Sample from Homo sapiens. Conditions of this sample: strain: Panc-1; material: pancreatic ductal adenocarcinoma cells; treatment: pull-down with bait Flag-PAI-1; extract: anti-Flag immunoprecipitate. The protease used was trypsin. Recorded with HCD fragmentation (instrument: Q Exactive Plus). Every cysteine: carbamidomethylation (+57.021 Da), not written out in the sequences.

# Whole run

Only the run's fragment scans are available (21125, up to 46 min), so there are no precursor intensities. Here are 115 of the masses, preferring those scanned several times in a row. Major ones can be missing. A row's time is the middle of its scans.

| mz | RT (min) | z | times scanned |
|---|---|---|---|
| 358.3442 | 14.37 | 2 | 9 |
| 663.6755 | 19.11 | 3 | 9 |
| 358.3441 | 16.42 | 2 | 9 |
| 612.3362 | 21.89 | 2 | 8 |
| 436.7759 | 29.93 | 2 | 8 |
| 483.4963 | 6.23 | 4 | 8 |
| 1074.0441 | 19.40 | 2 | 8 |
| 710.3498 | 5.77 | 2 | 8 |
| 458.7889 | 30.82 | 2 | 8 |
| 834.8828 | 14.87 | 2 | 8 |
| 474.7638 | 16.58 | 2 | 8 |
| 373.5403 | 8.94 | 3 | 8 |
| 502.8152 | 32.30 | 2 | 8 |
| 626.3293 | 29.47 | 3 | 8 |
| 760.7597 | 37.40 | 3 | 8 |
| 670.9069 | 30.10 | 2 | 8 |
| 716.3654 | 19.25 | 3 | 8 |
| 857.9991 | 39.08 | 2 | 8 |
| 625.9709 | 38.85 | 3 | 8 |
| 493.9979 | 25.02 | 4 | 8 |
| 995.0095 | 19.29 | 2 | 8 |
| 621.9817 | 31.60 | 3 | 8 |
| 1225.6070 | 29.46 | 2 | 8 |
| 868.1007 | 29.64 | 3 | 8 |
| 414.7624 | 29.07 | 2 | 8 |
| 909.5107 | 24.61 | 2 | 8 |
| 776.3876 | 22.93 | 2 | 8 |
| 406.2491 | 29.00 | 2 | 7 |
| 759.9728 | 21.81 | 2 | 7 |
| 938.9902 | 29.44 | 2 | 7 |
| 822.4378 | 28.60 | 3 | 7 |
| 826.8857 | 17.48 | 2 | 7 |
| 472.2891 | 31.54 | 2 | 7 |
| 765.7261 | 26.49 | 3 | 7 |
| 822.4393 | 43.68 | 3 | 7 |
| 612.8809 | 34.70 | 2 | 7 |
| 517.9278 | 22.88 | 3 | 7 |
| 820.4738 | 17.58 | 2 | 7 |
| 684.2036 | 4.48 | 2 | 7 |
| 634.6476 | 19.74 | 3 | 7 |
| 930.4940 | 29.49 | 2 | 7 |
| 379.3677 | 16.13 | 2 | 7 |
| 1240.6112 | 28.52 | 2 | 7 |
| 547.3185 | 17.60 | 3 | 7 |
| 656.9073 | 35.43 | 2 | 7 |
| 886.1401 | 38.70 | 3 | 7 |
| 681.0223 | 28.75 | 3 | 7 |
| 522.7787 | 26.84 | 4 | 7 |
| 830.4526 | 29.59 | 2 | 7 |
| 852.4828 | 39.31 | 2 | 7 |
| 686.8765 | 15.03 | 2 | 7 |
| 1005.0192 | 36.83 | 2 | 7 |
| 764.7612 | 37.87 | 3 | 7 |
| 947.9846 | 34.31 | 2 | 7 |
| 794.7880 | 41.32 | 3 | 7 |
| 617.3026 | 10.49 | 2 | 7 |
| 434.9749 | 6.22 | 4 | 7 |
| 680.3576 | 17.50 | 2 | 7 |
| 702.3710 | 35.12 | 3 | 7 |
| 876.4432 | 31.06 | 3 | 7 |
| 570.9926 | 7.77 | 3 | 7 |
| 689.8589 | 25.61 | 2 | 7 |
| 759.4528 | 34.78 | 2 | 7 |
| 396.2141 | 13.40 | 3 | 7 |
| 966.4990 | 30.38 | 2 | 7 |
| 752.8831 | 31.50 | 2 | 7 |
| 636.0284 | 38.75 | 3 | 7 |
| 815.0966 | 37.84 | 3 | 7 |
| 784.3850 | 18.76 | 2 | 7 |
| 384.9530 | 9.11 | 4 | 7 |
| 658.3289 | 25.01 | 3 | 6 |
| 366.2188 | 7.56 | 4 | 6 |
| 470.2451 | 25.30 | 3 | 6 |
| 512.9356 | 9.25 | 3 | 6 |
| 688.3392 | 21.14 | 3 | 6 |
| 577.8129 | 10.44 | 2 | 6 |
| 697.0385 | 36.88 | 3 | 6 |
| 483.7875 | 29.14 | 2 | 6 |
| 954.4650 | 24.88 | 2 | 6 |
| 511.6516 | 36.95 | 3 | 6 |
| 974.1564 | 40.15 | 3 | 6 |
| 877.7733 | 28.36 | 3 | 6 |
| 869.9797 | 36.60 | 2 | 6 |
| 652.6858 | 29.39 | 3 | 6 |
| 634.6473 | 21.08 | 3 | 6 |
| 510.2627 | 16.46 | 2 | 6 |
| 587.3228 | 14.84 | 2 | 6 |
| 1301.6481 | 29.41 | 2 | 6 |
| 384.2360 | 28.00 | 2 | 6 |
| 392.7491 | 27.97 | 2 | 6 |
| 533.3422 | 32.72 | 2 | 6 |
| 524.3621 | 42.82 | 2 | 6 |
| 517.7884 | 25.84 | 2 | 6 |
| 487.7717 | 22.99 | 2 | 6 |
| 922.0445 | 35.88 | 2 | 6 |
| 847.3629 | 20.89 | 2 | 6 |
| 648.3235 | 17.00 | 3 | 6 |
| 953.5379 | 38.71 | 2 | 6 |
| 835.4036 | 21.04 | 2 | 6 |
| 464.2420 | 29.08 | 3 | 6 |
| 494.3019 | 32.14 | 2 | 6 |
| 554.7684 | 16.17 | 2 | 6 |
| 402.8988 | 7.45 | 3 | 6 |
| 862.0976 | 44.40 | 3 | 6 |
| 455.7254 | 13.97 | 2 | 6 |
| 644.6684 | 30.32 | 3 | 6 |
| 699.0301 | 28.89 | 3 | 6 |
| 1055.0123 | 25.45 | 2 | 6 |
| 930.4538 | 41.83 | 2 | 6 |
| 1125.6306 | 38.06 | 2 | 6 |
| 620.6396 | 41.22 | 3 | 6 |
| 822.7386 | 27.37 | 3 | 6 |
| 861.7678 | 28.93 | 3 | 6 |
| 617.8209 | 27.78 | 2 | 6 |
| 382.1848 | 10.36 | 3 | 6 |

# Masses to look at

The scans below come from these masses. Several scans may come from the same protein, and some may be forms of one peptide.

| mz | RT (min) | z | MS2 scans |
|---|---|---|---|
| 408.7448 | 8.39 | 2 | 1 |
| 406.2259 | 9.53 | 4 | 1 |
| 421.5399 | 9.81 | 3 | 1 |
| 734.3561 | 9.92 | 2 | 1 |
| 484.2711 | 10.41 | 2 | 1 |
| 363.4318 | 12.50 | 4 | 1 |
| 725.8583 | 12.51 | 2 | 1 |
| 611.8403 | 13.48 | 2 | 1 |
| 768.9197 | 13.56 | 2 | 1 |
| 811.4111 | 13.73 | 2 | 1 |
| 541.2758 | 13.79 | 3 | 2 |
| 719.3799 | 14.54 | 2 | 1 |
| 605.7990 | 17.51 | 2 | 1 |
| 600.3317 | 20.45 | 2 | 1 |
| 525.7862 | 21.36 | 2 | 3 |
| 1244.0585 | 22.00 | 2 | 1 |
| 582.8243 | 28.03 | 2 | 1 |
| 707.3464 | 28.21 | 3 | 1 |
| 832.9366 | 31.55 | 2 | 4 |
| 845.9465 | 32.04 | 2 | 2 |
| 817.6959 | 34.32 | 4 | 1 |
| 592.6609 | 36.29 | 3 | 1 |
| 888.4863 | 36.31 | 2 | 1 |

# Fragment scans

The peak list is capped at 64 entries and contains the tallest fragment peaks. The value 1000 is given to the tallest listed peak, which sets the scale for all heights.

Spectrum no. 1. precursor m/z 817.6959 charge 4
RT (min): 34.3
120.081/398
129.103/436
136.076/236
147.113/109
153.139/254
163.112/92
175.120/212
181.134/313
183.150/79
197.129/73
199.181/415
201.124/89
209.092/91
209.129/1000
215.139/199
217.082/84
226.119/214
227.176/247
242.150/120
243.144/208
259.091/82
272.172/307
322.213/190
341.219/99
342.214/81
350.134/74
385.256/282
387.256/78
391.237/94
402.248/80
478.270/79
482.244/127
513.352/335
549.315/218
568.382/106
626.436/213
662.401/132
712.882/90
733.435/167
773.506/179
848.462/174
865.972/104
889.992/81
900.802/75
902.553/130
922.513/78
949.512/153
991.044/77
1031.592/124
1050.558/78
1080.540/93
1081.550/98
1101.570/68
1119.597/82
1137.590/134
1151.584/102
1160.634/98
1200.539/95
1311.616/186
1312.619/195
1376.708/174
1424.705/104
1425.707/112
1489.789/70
Top hit: LLNKVDAYIQEHLLQISEEEEFLKLPR
Assignment confidence: 0.99
Source protein: Influenza virus NS1A-binding protein (IVNS1ABP, Q9Y6Y0)
Peak identities: 120.081 is F immonium | 136.076 is Y immonium | 175.120 is y1 | 199.181 is a2 | 201.124 is internal IS | 217.082 is internal SE | 227.176 is b2 | 242.150 is internal IQ | 243.144 is internal NK | 259.091 is internal EE | 272.172 is y2 | 341.219 is b3 | 342.214 is internal NKV | 350.134 is internal DAY | 385.256 is y3 | 387.256 is y6²⁺ | 513.352 is y4 | 568.382 is b5 | 626.436 is y5 | 712.882 is b12²⁺ | 773.506 is y6 | 865.972 is y14²⁺ | 889.992 is b15²⁺ | 900.802 is y22³⁺ | 902.553 is y7 | 922.513 is y15²⁺ | 991.044 is y16²⁺ | 1031.592 is y8 | 1119.597 is y18²⁺ | 1160.634 is y9 | 1376.708 is y11 | 1489.789 is y12

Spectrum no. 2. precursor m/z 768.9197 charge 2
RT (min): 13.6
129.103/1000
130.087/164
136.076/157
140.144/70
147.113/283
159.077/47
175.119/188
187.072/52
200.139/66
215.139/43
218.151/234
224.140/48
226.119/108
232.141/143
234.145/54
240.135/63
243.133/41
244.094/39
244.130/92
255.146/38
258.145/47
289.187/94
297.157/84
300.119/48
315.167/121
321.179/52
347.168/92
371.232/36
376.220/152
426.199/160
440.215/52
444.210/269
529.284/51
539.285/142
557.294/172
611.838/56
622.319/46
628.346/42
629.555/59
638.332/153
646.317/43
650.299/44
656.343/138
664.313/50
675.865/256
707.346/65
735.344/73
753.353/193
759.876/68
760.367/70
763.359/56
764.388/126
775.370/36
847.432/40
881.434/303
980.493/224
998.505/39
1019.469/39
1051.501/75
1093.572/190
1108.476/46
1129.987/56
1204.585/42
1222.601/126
Top hit: ADKELVKDVYSAAK
Assignment confidence: 0.99
Source protein: Influenza virus NS1A-binding protein (IVNS1ABP, Q9Y6Y0)
Peak identities: 129.103 is y1-H2O | 130.087 is y1-NH3 | 136.076 is Y immonium | 147.113 is y1 | 159.077 is a2 | 187.072 is b2 | 200.139 is y2-H2O | 218.151 is y2 | 289.187 is y3 | 297.157 is b3-H2O | 315.167 is b3 | 371.232 is internal KEL | 376.220 is y4 | 426.199 is b4-H2O | 444.210 is b4 | 539.285 is y5 | 557.294 is b5 | 611.838 is y11²⁺

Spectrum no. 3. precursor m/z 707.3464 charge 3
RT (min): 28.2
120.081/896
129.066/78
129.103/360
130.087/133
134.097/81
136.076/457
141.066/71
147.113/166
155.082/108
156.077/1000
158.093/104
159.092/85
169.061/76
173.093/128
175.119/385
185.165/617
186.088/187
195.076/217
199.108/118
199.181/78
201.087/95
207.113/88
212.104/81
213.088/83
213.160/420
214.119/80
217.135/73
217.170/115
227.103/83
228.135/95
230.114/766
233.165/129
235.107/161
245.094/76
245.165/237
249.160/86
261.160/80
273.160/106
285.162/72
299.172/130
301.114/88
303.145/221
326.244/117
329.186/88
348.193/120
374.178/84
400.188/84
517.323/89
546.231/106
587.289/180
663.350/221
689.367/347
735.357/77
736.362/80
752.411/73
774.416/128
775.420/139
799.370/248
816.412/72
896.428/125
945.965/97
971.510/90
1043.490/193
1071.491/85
Top hit: TQVCGILREELFQGDAFH
Assignment confidence: 0.90
Source protein: Glucose-6-phosphate 1-dehydrogenase (G6PD, P11413)
Peak identities: 120.081 is F immonium | 156.077 is y1 | 212.104 is b2-H2O | 213.088 is b2-NH3 | 230.114 is b2 | 301.114 is internal QGD | 303.145 is y2 | 329.186 is b3 | 374.178 is y3 | 546.231 is b5 | 816.412 is b14²⁺ | 896.428 is y15²⁺ | 945.965 is y16²⁺

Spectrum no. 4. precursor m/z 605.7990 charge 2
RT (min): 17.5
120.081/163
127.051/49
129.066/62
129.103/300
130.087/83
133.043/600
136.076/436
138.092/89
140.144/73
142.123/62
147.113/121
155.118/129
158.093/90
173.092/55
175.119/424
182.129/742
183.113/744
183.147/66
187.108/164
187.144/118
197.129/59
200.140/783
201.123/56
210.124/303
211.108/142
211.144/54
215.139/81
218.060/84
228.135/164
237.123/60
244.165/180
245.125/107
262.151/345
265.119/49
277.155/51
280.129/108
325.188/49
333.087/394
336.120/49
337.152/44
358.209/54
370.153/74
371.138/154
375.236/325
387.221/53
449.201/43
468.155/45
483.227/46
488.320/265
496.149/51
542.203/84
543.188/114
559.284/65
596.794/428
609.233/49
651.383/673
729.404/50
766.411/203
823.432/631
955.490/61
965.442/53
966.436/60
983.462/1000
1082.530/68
Top hit: QVCGDYLLSR
Assignment confidence: 0.99
Source protein: Influenza virus NS1A-binding protein (IVNS1ABP, Q9Y6Y0)
Peak identities: 133.043 is C(cam) immonium | 136.076 is Y immonium | 158.093 is y1-NH3 | 175.119 is y1 | 183.113 is internal LS-H2O | 200.140 is a2 | 201.123 is internal LS | 210.124 is b2-H2O | 211.108 is b2-NH3 | 218.060 is internal CG | 228.135 is b2 | 245.125 is y2-NH3 | 262.151 is y2 | 277.155 is internal YL | 333.087 is internal CGD | 336.120 is internal GDY | 358.209 is y3-NH3 | 370.153 is b3-H2O | 371.138 is b3-NH3 | 375.236 is y3 | 449.201 is internal GDYL | 483.227 is y8-H2O²⁺ | 488.320 is y4 | 496.149 is internal CGDY | 542.203 is b5-H2O | 543.188 is b5-NH3 | 596.794 is precursor-H2O²⁺ | 651.383 is y5 | 766.411 is y6 | 823.432 is y7 | 966.436 is y8-NH3 | 983.462 is y8 | 1082.530 is y9

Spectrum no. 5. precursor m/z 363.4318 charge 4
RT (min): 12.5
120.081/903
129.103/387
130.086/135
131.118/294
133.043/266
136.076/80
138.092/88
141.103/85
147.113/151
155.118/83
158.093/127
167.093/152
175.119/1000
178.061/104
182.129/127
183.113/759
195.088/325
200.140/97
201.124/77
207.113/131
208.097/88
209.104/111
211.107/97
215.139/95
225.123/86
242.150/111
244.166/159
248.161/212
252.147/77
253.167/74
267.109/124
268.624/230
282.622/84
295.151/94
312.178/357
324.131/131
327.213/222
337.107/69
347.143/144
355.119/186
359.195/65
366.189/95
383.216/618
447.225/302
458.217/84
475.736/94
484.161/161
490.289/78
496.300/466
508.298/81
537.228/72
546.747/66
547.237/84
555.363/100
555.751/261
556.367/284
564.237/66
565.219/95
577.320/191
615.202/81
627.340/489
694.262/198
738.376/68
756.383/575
Top hit: LQVCGHEMLAHR
Assignment confidence: 0.99
Source protein: Influenza virus NS1A-binding protein (IVNS1ABP, Q9Y6Y0)
Peak identities: 133.043 is C(cam) immonium | 158.093 is y1-NH3 | 175.119 is y1 | 225.123 is b2-NH3 | 242.150 is b2 | 295.151 is y2-NH3 | 312.178 is y2 | 324.131 is internal GHE | 355.119 is internal CGH | 366.189 is y3-NH3 | 383.216 is y3 | 447.225 is y7²⁺ | 475.736 is y8²⁺ | 484.161 is internal CGHE | 496.300 is y4 | 546.747 is y9-H2O²⁺ | 547.237 is y9-NH3²⁺ | 555.751 is y9²⁺ | 627.340 is y5 | 738.376 is y6-H2O | 756.383 is y6

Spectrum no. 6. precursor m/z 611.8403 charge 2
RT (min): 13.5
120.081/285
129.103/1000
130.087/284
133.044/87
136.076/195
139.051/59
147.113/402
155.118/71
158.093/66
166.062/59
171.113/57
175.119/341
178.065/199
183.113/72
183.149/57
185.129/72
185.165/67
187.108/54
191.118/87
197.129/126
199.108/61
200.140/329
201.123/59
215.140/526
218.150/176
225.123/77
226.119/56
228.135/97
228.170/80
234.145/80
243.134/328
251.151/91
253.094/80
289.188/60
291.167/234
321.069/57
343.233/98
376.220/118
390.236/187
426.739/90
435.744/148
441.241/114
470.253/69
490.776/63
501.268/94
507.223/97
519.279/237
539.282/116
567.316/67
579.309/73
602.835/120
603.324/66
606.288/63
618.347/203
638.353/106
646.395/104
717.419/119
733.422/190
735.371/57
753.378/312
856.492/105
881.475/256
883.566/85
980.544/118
Compared with scan 2, the neutral mass is about 314.16 Da lighter. The peaks in common include that scan's y1, y2, y3, y4 and y5. Shifted by that mass: scan 2's b5 to 243.134 (b2 here).
Top hit: ELVKDVYSAAK
Assignment confidence: 0.99
Source protein: Influenza virus NS1A-binding protein (IVNS1ABP, Q9Y6Y0)
Peak identities: 129.103 is y1-H2O | 130.087 is y1-NH3 | 136.076 is Y immonium | 147.113 is y1 | 200.140 is y2-H2O | 201.123 is y2-NH3 | 215.140 is a2 | 218.150 is y2 | 225.123 is b2-H2O | 243.134 is b2 | 289.188 is y3 | 376.220 is y4 | 441.241 is y8²⁺ | 490.776 is y9²⁺ | 539.282 is y5 | 567.316 is b5-H2O | 602.835 is precursor-H2O²⁺ | 603.324 is precursor-NH3²⁺ | 638.353 is y6 | 735.371 is y7-H2O | 753.378 is y7 | 881.475 is y8 | 980.544 is y9

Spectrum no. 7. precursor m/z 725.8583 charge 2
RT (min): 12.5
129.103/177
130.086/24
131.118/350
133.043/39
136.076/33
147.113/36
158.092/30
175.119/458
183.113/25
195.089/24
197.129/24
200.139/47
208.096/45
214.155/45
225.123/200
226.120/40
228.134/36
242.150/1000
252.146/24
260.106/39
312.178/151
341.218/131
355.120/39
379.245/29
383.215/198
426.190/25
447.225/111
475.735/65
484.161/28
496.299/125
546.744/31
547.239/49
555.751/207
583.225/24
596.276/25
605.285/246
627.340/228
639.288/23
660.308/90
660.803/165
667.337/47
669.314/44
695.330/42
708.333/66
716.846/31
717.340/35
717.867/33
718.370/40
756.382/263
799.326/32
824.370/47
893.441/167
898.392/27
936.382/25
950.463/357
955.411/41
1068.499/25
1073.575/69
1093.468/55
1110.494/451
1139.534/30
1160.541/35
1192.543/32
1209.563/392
The same neutral mass as scan 5, at another charge and at about the same time. The peaks in common include scan 5's y2, y3, y4, y5, y6, y7²⁺, y8²⁺ and y9²⁺.
Top hit: LQVCGHEMLAHR
Assignment confidence: 0.99
Source protein: Influenza virus NS1A-binding protein (IVNS1ABP, Q9Y6Y0)
Peak identities: 133.043 is C(cam) immonium | 158.092 is y1-NH3 | 175.119 is y1 | 195.089 is internal GH | 200.139 is internal QV-CO | 214.155 is a2 | 225.123 is b2-NH3 | 228.134 is internal QV | 242.150 is b2 | 260.106 is internal VC | 312.178 is y2 | 341.218 is b3 | 355.120 is internal CGH | 383.215 is y3 | 447.225 is y7²⁺ | 475.735 is y8²⁺ | 484.161 is internal CGHE | 496.299 is y4 | 546.744 is y9-H2O²⁺ | 547.239 is y9-NH3²⁺ | 555.751 is y9²⁺ | 596.276 is y10-H2O²⁺ | 605.285 is y10²⁺ | 627.340 is y5 | 660.308 is y11-H2O²⁺ | 660.803 is y11-NH3²⁺ | 667.337 is a6 | 669.314 is y11²⁺ | 695.330 is b6 | 716.846 is precursor-H2O²⁺ | 717.340 is precursor-NH3²⁺ | 756.382 is y6 | 824.370 is b7 | 893.441 is y7 | 950.463 is y8 | 955.411 is b8 | 1068.499 is b9 | 1093.468 is y9-NH3 | 1110.494 is y9 | 1139.534 is b10 | 1192.543 is y10-NH3 | 1209.563 is y10

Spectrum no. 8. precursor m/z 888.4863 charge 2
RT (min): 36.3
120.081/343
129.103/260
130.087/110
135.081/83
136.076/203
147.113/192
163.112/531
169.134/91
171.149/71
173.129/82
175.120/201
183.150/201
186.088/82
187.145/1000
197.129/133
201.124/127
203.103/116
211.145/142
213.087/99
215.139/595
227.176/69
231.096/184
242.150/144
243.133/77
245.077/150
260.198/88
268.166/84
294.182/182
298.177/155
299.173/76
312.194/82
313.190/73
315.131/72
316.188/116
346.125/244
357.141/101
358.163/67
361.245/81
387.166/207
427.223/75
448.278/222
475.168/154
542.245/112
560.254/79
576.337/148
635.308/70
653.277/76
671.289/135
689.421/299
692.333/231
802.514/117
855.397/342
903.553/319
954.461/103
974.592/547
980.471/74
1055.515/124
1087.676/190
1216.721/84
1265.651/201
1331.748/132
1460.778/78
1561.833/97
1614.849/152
Top hit: TLTEDEIATILQSTLK
Assignment confidence: 0.99
Source protein: Serine/threonine-protein kinase 4 (STK4, Q13043)
Peak identities: 129.103 is y1-H2O | 130.087 is y1-NH3 | 147.113 is y1 | 187.145 is a2 | 197.129 is b2-H2O | 203.103 is internal TE-CO | 213.087 is internal TE-H2O | 215.139 is b2 | 227.176 is internal IL | 231.096 is internal TE | 242.150 is internal LQ | 243.133 is internal EI | 245.077 is internal ED | 260.198 is y2 | 298.177 is b3-H2O | 316.188 is b3 | 346.125 is internal TED | 358.163 is internal DEI | 361.245 is y3 | 427.223 is b4-H2O | 448.278 is y4 | 475.168 is internal TEDE | 542.245 is b5-H2O | 560.254 is b5 | 576.337 is y5 | 671.289 is b6-H2O | 689.421 is y6 | 903.553 is y8 | 974.592 is y9 | 1087.676 is y10 | 1216.721 is y11 | 1331.748 is y12 | 1460.778 is y13 | 1561.833 is y14

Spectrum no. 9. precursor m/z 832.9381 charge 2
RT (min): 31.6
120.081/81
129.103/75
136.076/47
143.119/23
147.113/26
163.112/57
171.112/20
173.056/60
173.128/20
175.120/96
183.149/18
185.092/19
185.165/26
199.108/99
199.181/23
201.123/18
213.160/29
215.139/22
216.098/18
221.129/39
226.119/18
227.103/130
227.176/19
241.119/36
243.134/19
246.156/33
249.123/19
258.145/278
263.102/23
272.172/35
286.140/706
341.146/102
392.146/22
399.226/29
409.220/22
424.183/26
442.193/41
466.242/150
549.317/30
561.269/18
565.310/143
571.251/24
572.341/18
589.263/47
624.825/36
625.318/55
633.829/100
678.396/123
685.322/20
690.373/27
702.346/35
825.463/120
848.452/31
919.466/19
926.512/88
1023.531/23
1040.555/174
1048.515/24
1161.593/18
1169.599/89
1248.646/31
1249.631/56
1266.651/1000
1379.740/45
Top hit: DGLLPENTFIVGYAR
Assignment confidence: 0.99
Source protein: Glucose-6-phosphate 1-dehydrogenase (G6PD, P11413)
Peak identities: 120.081 is F immonium | 136.076 is Y immonium | 143.119 is internal GL-CO | 171.112 is internal GL | 173.056 is b2 | 175.120 is y1 | 185.165 is internal IV-CO | 199.108 is internal PE-CO | 199.181 is internal LL-CO | 213.160 is internal IV | 216.098 is internal NT | 221.129 is internal TF-CO | 227.103 is internal PE | 227.176 is internal LL | 246.156 is y2 | 249.123 is internal TF | 258.145 is a3 | 286.140 is b3 | 341.146 is internal PEN | 399.226 is b4 | 409.220 is y3 | 442.193 is internal PENT | 466.242 is y4 | 565.310 is y5 | 589.263 is internal PENTF | 624.825 is y11-H2O²⁺ | 625.318 is b6 | 633.829 is y11²⁺ | 678.396 is y6 | 690.373 is y12²⁺ | 702.346 is internal PENTFI | 825.463 is y7 | 926.512 is y8 | 1023.531 is y9-NH3 | 1040.555 is y9 | 1169.599 is y10 | 1248.646 is y11-H2O | 1249.631 is y11-NH3 | 1266.651 is y11 | 1379.740 is y12

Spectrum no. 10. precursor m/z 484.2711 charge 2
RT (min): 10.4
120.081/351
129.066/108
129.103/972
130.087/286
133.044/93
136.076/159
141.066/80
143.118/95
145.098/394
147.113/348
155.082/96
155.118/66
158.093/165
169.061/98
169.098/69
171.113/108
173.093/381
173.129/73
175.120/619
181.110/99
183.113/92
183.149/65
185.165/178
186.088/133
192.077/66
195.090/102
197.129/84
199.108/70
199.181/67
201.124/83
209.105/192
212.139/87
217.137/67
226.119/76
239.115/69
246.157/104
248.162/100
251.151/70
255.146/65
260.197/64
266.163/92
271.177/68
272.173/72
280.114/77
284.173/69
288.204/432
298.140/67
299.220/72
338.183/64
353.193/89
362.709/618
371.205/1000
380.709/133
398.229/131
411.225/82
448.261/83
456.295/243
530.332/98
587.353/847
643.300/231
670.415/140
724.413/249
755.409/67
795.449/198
Top hit: TAAHGLELR
Assignment confidence: 0.99
Source protein: Asparagine synthetase [glutamine-hydrolyzing] (ASNS, P08243)
Peak identities: 145.098 is a2 | 155.082 is b2-H2O | 158.093 is y1-NH3 | 173.093 is b2 | 175.120 is y1 | 226.119 is b3-H2O | 271.177 is y2-NH3 | 288.204 is y2 | 362.709 is y6²⁺ | 398.229 is y7²⁺ | 530.332 is y4 | 587.353 is y5 | 724.413 is y6 | 795.449 is y7

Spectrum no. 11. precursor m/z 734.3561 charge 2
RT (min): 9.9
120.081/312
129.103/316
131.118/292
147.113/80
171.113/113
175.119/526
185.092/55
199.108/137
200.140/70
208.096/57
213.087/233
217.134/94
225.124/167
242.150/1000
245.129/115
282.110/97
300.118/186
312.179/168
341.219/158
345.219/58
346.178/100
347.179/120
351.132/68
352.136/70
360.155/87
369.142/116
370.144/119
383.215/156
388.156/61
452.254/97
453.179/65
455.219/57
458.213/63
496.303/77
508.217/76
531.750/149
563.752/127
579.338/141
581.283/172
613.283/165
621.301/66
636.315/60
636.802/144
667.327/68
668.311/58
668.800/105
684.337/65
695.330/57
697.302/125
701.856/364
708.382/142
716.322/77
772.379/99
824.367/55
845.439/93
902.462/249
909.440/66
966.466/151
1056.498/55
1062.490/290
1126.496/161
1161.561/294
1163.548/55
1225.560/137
Top hit: LQVCGHEM[Oxidation]LAHR via the M+1 peak
Assignment confidence: 0.99
Source protein: Influenza virus NS1A-binding protein (IVNS1ABP, Q9Y6Y0)
Peak identities: 175.119 is y1 | 225.124 is b2-NH3 | 242.150 is b2 | 312.179 is y2 | 341.219 is b3 | 383.215 is y3 | 455.219 is y7²⁺ | 496.303 is y4 | 531.750 is y9-CH4SO²⁺ | 563.752 is y9²⁺ | 579.338 is y5-CH4SO | 581.283 is y10-CH4SO²⁺ | 613.283 is y10²⁺ | 668.311 is y11-H2O²⁺ | 668.800 is y11-NH3²⁺ | 695.330 is b6 | 701.856 is precursor-CH4SO²⁺ | 708.382 is y6-CH4SO | 772.379 is y6 | 824.367 is b7 | 845.439 is y7-CH4SO | 902.462 is y8-CH4SO | 909.440 is y7 | 966.466 is y8 | 1062.490 is y9-CH4SO | 1126.496 is y9 | 1161.561 is y10-CH4SO | 1225.560 is y10

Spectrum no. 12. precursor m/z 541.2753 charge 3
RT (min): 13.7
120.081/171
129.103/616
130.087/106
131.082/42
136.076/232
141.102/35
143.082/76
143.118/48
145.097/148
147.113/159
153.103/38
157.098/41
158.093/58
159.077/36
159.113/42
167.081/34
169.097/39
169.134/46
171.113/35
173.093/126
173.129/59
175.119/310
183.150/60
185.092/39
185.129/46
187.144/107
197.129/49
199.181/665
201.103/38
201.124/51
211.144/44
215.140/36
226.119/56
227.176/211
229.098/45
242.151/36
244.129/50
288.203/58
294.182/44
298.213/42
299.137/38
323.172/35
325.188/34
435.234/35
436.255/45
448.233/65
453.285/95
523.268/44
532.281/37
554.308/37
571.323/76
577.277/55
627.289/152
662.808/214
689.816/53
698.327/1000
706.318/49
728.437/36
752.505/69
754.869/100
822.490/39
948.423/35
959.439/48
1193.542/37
Top hit: LIAAGGYNREECLR
Assignment confidence: 0.99
Source protein: Influenza virus NS1A-binding protein (IVNS1ABP, Q9Y6Y0)
Peak identities: 136.076 is Y immonium | 143.082 is internal AA | 158.093 is y1-NH3 | 175.119 is y1 | 185.129 is internal IA | 199.181 is a2 | 227.176 is b2 | 288.203 is y2 | 298.213 is b3 | 448.233 is y3 | 577.277 is y4 | 627.289 is y10²⁺ | 662.808 is y11²⁺ | 689.816 is y12-NH3²⁺ | 698.327 is y12²⁺ | 706.318 is y5 | 754.869 is y13²⁺ | 959.439 is y7-NH3

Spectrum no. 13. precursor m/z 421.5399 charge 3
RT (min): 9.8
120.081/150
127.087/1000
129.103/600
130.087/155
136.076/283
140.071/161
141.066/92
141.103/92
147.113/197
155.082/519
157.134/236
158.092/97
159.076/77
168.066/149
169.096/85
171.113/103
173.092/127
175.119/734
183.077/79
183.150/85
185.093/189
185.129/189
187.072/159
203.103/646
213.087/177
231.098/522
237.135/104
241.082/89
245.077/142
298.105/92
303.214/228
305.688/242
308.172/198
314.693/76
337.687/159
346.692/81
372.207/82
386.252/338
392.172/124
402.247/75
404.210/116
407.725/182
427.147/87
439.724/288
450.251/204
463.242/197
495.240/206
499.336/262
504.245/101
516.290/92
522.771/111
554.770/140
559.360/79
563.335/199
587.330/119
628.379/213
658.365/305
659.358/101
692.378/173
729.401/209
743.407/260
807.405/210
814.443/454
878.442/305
Top hit: GPTEADELM[Oxidation]KR
Assignment confidence: 0.99
Source protein: Glucose-6-phosphate 1-dehydrogenase (G6PD, P11413)
Peak identities: 127.087 is a2 | 155.082 is b2 | 158.092 is y1-NH3 | 175.119 is y1 | 303.214 is y2 | 314.693 is y5-CH4SO²⁺ | 337.687 is y5-H2O²⁺ | 346.692 is y5²⁺ | 372.207 is y6-CH4SO²⁺ | 386.252 is y3-CH4SO | 404.210 is y6²⁺ | 407.725 is y7-CH4SO²⁺ | 439.724 is y7²⁺ | 450.251 is y3 | 495.240 is y8-H2O²⁺ | 499.336 is y4-CH4SO | 504.245 is y8²⁺ | 522.771 is y9-CH4SO²⁺ | 554.770 is y9²⁺ | 563.335 is y4 | 628.379 is y5-CH4SO | 692.378 is y5 | 743.407 is y6-CH4SO | 807.405 is y6 | 814.443 is y7-CH4SO | 878.442 is y7
Another precursor seems to contribute: IAAANGIGR, charge 2, m/z 421.75; its peaks: 185.129 is b2 | 402.247 is y4 | 516.290 is y5 | 587.330 is y6 | 658.365 is y7 | 729.401 is y8

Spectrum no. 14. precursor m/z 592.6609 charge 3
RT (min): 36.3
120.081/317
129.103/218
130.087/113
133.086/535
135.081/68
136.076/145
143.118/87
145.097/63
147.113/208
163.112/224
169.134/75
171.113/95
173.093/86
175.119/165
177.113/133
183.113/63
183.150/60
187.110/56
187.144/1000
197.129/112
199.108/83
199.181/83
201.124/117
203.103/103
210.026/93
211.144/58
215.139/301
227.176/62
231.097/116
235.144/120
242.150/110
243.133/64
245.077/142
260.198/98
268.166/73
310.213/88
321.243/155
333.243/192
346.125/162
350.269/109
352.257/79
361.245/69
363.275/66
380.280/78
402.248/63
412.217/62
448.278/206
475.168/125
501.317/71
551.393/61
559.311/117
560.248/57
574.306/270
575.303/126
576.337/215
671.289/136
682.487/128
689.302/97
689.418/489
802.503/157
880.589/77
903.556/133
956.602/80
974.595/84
The same neutral mass as scan 8, in a different charge state and at about the same time. The peaks in common include scan 8's y1, y2, y3, y4, y5, y6, y8 and y9.
Top hit: TLTEDEIATILQSTLK
Assignment confidence: 0.99
Source protein: Serine/threonine-protein kinase 4 (STK4, Q13043)
Peak identities: 129.103 is y1-H2O | 130.087 is y1-NH3 | 147.113 is y1 | 187.144 is a2 | 197.129 is b2-H2O | 215.139 is b2 | 260.198 is y2 | 346.125 is internal TED | 361.245 is y3 | 448.278 is y4 | 475.168 is internal TEDE | 559.311 is y5-NH3 | 576.337 is y5 | 671.289 is b6-H2O | 689.302 is b6 | 689.418 is y6 | 802.503 is y7 | 903.556 is y8 | 974.595 is y9

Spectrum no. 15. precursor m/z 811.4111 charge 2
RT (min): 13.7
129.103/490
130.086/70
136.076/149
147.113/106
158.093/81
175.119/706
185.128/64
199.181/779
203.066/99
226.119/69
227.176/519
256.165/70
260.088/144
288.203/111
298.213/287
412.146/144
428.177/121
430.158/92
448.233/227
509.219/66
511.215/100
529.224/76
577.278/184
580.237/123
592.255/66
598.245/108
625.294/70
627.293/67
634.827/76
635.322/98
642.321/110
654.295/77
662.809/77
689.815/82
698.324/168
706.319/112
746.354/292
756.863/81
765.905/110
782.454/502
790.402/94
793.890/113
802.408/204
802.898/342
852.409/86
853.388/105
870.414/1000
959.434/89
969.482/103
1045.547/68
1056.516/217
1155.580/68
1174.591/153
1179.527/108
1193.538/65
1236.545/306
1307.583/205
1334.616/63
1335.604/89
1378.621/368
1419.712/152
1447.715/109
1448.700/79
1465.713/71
The same neutral mass as scan 12, at another charge and at about the same time. Shared peaks include that scan's y1, y2, y3, y4, y5, y10²⁺, y11²⁺ and y12²⁺.
Top hit: LIAAGGYNREECLR
Assignment confidence: 0.99
Source protein: Influenza virus NS1A-binding protein (IVNS1ABP, Q9Y6Y0)
Peak identities: 136.076 is Y immonium | 158.093 is y1-NH3 | 175.119 is y1 | 185.128 is internal IA | 199.181 is a2 | 227.176 is b2 | 256.165 is internal IAA | 288.203 is y2 | 298.213 is b3 | 448.233 is y3 | 577.278 is y4 | 627.293 is y10²⁺ | 654.295 is y11-NH3²⁺ | 662.809 is y11²⁺ | 689.815 is y12-NH3²⁺ | 698.324 is y12²⁺ | 706.319 is y5 | 746.354 is y13-NH3²⁺ | 802.408 is precursor-H2O²⁺ | 802.898 is precursor-NH3²⁺ | 959.434 is y7-NH3 | 1045.547 is b10 | 1174.591 is b11 | 1179.527 is y9-NH3 | 1236.545 is y10-NH3 | 1307.583 is y11-NH3 | 1334.616 is b12 | 1378.621 is y12-NH3 | 1419.712 is a13 | 1447.715 is b13

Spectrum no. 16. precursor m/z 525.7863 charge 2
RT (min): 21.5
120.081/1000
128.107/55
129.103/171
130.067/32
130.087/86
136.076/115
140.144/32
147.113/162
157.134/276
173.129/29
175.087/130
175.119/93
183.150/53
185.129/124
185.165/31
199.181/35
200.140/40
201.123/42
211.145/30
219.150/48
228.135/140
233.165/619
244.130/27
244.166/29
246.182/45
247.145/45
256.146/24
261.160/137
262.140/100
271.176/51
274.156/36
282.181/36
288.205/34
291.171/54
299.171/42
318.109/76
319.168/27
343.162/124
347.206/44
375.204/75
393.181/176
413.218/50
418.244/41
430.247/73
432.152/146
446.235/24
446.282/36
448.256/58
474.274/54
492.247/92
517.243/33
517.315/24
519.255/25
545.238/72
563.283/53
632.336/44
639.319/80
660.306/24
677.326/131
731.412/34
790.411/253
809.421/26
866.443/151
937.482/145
Top hit: IAGGLFVMDK
Assignment confidence: 0.99
Source protein: Polypeptide N-acetylgalactosaminyltransferase 2 (GALNT2, Q10471)
Peak identities: 120.081 is F immonium | 129.103 is y1-H2O | 130.087 is y1-NH3 | 147.113 is y1 | 157.134 is a2 | 185.129 is b2 | 219.150 is internal FV-CO | 228.135 is internal GGL | 233.165 is internal LF-CO | 244.130 is y2-H2O | 247.145 is internal FV | 261.160 is internal LF | 262.140 is y2 | 271.176 is a4 | 299.171 is b4 | 375.204 is internal GGLF | 393.181 is y3 | 492.247 is y4 | 639.319 is y5 | 809.421 is y7 | 866.443 is y8 | 937.482 is y9

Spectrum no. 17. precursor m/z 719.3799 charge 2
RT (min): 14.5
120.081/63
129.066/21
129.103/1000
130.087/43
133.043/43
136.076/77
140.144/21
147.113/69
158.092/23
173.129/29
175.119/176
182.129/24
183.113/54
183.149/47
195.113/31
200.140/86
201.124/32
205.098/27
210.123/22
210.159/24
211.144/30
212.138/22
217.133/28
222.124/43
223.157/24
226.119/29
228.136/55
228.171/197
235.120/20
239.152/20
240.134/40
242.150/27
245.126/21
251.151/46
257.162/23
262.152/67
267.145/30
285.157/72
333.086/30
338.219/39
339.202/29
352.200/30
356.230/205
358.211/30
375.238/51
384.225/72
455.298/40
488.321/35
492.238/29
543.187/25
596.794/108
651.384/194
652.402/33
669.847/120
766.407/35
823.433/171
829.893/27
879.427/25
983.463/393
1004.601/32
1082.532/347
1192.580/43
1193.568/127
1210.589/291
Relative to scan 4, this peptide measures about 227.16 Da heavier. Shared peaks include that scan's y2, y3, y4, y5, y6, y7, y8 and y9. Moved by the same mass: scan 4's b2 to 455.298 (b4 here).
Top hit: VKQVCGDYLLSR
Assignment confidence: 0.99
Source protein: Influenza virus NS1A-binding protein (IVNS1ABP, Q9Y6Y0)
Peak identities: 133.043 is C(cam) immonium | 136.076 is Y immonium | 158.092 is y1-NH3 | 173.129 is internal LS-CO | 175.119 is y1 | 183.113 is internal LS-H2O | 200.140 is internal QV-CO | 201.124 is internal LS | 210.159 is b2-H2O | 211.144 is b2-NH3 | 228.136 is internal QV | 228.171 is b2 | 245.126 is y2-NH3 | 257.162 is internal KQ | 262.152 is y2 | 333.086 is internal CGD | 338.219 is b3-H2O | 339.202 is b3-NH3 | 356.230 is b3 | 358.211 is y3-NH3 | 375.238 is y3 | 455.298 is b4 | 488.321 is y4 | 492.238 is y8²⁺ | 596.794 is y10-H2O²⁺ | 651.384 is y5 | 669.847 is y11²⁺ | 766.407 is y6 | 823.433 is y7 | 983.463 is y8 | 1082.532 is y9 | 1192.580 is y10-H2O | 1193.568 is y10-NH3 | 1210.589 is y10

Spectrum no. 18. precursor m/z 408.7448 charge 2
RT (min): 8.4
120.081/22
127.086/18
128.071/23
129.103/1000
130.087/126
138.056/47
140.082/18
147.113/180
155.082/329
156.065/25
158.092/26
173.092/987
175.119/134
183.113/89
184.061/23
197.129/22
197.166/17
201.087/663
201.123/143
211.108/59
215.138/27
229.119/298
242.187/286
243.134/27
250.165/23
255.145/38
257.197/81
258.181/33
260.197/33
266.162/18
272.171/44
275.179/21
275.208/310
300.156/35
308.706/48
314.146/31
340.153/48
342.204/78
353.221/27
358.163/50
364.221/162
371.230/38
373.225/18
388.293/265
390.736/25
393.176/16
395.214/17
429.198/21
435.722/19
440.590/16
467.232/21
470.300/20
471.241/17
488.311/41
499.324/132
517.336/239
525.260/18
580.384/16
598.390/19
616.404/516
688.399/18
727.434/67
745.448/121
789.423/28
Top hit: AEVKELK
Assignment confidence: 0.90
Other candidates: AEVEKLK, probability 0.10
The peaks leave doubt about the order of one residue pair.
Source protein: Next to BRCA1 gene 1 protein (NBR1, Q14596)
Peak identities, assuming the first: 129.103 is y1-H2O | 130.087 is y1-NH3 | 147.113 is y1 | 173.092 is a2 | 201.087 is b2 | 201.123 is internal EV-CO | 211.108 is internal EV-H2O | 215.138 is internal EL-CO | 229.119 is internal EV | 242.187 is y2-H2O | 243.134 is internal EL | 250.165 is y4-H2O²⁺ | 260.197 is y2 | 300.156 is b3 | 308.706 is y5²⁺ | 364.221 is y6-H2O²⁺ | 371.230 is y3-H2O | 373.225 is y6²⁺ | 470.300 is internal VKEL | 499.324 is y4-H2O | 517.336 is y4 | 598.390 is y5-H2O | 616.404 is y5 | 727.434 is y6-H2O | 745.448 is y6

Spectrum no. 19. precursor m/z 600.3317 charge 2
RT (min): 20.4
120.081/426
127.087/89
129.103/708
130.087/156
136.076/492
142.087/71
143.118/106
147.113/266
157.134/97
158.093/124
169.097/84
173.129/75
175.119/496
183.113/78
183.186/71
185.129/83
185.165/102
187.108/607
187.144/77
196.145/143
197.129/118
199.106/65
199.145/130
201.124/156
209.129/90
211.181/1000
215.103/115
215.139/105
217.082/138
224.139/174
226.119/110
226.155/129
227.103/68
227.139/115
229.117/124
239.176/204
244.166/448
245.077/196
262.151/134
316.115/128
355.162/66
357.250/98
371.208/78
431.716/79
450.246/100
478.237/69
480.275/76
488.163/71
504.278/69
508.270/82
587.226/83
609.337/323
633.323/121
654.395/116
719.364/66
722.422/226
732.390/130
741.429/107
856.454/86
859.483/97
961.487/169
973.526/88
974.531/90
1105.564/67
Top hit: [Delta:H(2)C(2)]-LSNHISSLFR
Assignment confidence: 0.85
Other candidates: something unlisted, probability 0.15
Source protein: Glucose-6-phosphate 1-dehydrogenase (G6PD, P11413)
Peak identities: 120.081 is F immonium | 158.093 is y1-NH3 | 175.119 is y1 | 199.145 is a2 | 209.129 is b2-H2O | 227.139 is b2 | 450.246 is a4 | 478.237 is b4 | 609.337 is y5 | 722.422 is y6 | 859.483 is y7 | 973.526 is y8 | 974.531 is y8 13C

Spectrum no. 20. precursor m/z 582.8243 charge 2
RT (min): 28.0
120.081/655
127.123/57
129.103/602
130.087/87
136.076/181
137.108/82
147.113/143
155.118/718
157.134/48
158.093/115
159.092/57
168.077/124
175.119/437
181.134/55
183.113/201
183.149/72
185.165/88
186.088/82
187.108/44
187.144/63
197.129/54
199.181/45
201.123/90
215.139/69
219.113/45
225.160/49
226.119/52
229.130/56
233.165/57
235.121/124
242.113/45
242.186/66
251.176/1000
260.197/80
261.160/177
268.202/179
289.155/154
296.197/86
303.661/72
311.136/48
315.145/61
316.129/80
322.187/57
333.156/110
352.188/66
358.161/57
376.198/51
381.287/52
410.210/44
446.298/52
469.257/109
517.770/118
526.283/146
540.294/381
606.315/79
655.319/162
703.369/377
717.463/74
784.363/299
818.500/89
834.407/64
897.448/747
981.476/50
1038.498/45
Top hit: [Delta:H(2)C(2)]-LKLEDFFAR
Assignment confidence: 0.65
Other candidates: something unlisted, probability 0.35
Source protein: Glucose-6-phosphate 1-dehydrogenase (G6PD, P11413), if the peptide is right
Peak identities: 120.081 is F immonium | 158.093 is y1-NH3 | 175.119 is y1 | 219.113 is internal FA | 229.130 is y2-NH3 | 242.186 is internal KL | 251.176 is b2-NH3 | 268.202 is b2 | 358.161 is internal LED | 376.198 is y3-NH3 | 381.287 is b3 | 540.294 is y4 | 655.319 is y5 | 784.363 is y6 | 897.448 is y7

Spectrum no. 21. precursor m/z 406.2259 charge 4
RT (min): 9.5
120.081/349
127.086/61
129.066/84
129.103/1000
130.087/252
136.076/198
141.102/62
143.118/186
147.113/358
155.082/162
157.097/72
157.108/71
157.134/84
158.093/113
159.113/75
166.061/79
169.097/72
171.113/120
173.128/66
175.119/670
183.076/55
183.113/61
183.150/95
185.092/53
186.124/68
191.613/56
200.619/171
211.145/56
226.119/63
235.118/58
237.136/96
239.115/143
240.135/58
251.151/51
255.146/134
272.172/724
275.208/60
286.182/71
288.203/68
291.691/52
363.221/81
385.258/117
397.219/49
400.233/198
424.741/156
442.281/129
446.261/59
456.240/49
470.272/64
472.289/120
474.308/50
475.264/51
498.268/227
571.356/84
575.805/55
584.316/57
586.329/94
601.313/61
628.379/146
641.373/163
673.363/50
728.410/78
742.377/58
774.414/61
Top hit: RKDPLTHTSNSLPR
Assignment confidence: 0.99
Source protein: Spastin (SPAST, Q9UBP0)
Peak identities: 157.108 is y1-H2O | 158.093 is y1-NH3 | 175.119 is y1 | 191.613 is b3-H2O²⁺ | 200.619 is b3²⁺ | 255.146 is y2-NH3 | 272.172 is y2 | 385.258 is y3 | 400.233 is b3 | 424.741 is b7²⁺ | 456.240 is y8²⁺ | 472.289 is y4 | 475.264 is b8²⁺ | 575.805 is b10²⁺ | 586.329 is y5 | 673.363 is y6 | 774.414 is y7

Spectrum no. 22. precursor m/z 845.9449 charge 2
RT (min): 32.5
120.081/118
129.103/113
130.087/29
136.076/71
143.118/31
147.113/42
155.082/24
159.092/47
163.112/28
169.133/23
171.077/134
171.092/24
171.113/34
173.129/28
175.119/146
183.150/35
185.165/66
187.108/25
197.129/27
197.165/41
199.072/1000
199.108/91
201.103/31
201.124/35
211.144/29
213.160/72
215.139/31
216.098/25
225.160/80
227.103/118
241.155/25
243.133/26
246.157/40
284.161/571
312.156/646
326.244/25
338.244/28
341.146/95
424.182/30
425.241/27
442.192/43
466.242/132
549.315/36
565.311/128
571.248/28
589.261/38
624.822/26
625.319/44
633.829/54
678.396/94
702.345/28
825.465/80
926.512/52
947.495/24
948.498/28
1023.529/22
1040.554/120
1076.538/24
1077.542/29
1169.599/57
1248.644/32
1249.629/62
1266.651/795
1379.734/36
Compared with scan 9, the neutral mass is about 26.01 Da heavier. Recurring here: scan 9's y6, y7, y8, y9, y10, y11, y11²⁺ and y12. Shifted by that mass: scan 9's b2 to 199.072, b3 to 312.156, b4 to 425.241.
Top hit: [Delta:H(2)C(2)]-DGLLPENTFIVGYAR
Assignment confidence: 0.85
Other candidates: something unlisted, probability 0.15
Source protein: Glucose-6-phosphate 1-dehydrogenase (G6PD, P11413)
Peak identities: 120.081 is F immonium | 136.076 is Y immonium | 143.118 is internal GL-CO | 171.077 is a2 | 171.113 is internal GL | 175.119 is y1 | 183.150 is internal LP-CO | 185.165 is internal IV-CO | 199.072 is b2 | 199.108 is internal PE-CO | 211.144 is internal LP | 213.160 is internal IV | 216.098 is internal NT | 227.103 is internal PE | 246.157 is y2 | 284.161 is a3 | 312.156 is b3 | 341.146 is internal PEN | 425.241 is b4 | 442.192 is internal PENT | 466.242 is y4 | 565.311 is y5 | 589.261 is internal PENTF | 624.822 is y11-H2O²⁺ | 625.319 is y11-NH3²⁺ | 633.829 is y11²⁺ | 678.396 is y6 | 702.345 is internal PENTFI | 825.465 is y7 | 926.512 is y8 | 1023.529 is y9-NH3 | 1040.554 is y9 | 1169.599 is y10 | 1248.644 is y11-H2O | 1249.629 is y11-NH3 | 1266.651 is y11 | 1379.734 is y12

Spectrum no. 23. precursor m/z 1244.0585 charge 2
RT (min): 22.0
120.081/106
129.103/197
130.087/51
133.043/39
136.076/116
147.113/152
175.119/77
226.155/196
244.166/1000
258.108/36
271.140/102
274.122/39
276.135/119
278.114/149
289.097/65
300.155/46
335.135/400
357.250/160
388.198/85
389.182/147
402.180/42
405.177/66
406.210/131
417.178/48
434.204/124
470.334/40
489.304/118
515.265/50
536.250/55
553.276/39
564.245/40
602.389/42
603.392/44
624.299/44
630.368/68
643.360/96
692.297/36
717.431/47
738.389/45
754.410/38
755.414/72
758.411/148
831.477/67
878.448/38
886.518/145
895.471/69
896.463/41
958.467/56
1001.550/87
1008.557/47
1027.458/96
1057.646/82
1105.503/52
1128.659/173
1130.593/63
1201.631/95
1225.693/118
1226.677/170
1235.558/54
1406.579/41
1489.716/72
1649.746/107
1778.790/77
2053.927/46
Top hit: YNGVFQECCQAEDKGACLLPK
Assignment confidence: 0.99
Source protein: Albumin (ALB, P02769, Bos taurus), a common contaminant
Peak identities: 120.081 is F immonium | 129.103 is y1-H2O | 130.087 is y1-NH3 | 133.043 is C(cam) immonium | 136.076 is Y immonium | 147.113 is y1 | 226.155 is y2-H2O | 244.166 is y2 | 258.108 is internal QE | 271.140 is internal NGV | 274.122 is internal CL | 276.135 is internal FQ | 278.114 is b2 | 289.097 is internal CQ | 335.135 is b3 | 357.250 is y3 | 402.180 is internal GACL | 405.177 is internal FQE | 406.210 is a4 | 417.178 is b4-NH3 | 434.204 is b4 | 470.334 is y4 | 564.245 is b5-NH3 | 630.368 is y5 | 886.518 is y8 | 1001.550 is y9 | 1027.458 is y17²⁺ | 1105.503 is y19²⁺ | 1130.593 is y10 | 1201.631 is y11 | 1489.716 is y13 | 1649.746 is y14 | 1778.790 is y15 | 2053.927 is y17

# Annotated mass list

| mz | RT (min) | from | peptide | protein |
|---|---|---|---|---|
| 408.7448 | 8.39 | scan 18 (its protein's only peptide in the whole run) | AEVKELK | NBR1 (rests on one peptide) |
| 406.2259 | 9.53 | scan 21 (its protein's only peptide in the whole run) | RKDPLTHTSNSLPR | SPAST (rests on one peptide) |
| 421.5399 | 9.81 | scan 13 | GPTEADELM[Oxidation]KR | G6PD |
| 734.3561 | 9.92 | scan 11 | LQVCGHEM[Oxidation]LAHR via the M+1 peak | IVNS1ABP |
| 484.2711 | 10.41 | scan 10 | TAAHGLELR | ASNS |
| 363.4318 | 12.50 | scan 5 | LQVCGHEMLAHR | IVNS1ABP |
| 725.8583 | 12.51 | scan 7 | LQVCGHEMLAHR | IVNS1ABP |
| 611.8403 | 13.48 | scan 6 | ELVKDVYSAAK | IVNS1ABP |
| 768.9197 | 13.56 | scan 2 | ADKELVKDVYSAAK | IVNS1ABP |
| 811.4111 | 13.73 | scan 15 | LIAAGGYNREECLR | IVNS1ABP |
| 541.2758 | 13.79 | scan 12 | LIAAGGYNREECLR | IVNS1ABP |
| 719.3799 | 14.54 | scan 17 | VKQVCGDYLLSR | IVNS1ABP |
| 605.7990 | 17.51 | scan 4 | QVCGDYLLSR | IVNS1ABP |
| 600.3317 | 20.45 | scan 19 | [Delta:H(2)C(2)]-LSNHISSLFR | G6PD |
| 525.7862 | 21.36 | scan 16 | IAGGLFVMDK | GALNT2 |
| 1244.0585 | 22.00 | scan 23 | YNGVFQECCQAEDKGACLLPK | ALB of Bos taurus, a contaminant |
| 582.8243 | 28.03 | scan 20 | [Delta:H(2)C(2)]-LKLEDFFAR (uncertain) | G6PD, if the peptide is right |
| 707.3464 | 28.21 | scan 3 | TQVCGILREELFQGDAFH | G6PD |
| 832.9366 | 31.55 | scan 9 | DGLLPENTFIVGYAR | G6PD |
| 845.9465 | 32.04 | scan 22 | [Delta:H(2)C(2)]-DGLLPENTFIVGYAR | G6PD |
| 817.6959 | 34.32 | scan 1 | LLNKVDAYIQEHLLQISEEEEFLKLPR | IVNS1ABP |
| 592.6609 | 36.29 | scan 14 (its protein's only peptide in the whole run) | TLTEDEIATILQSTLK | STK4 (rests on one peptide) |
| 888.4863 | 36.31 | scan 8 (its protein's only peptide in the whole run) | TLTEDEIATILQSTLK | STK4 (rests on one peptide) |

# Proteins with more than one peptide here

- Scans 1, 2, 4, 5, 6, 7, 11, 12, 15 and 17: 7 peptides of Influenza virus NS1A-binding protein (IVNS1ABP, Q9Y6Y0). These scans cover residues 36-47, 97-110, 117-128, 149-175 and 370-383 of its 642 residues.
- Scans 3, 9, 13, 19 and 22: 4 peptides of Glucose-6-phosphate 1-dehydrogenase (G6PD, P11413). These scans cover residues 10-27, 58-72, 183-192 and 488-498 of its 515 residues. Scan 20 may belong here too.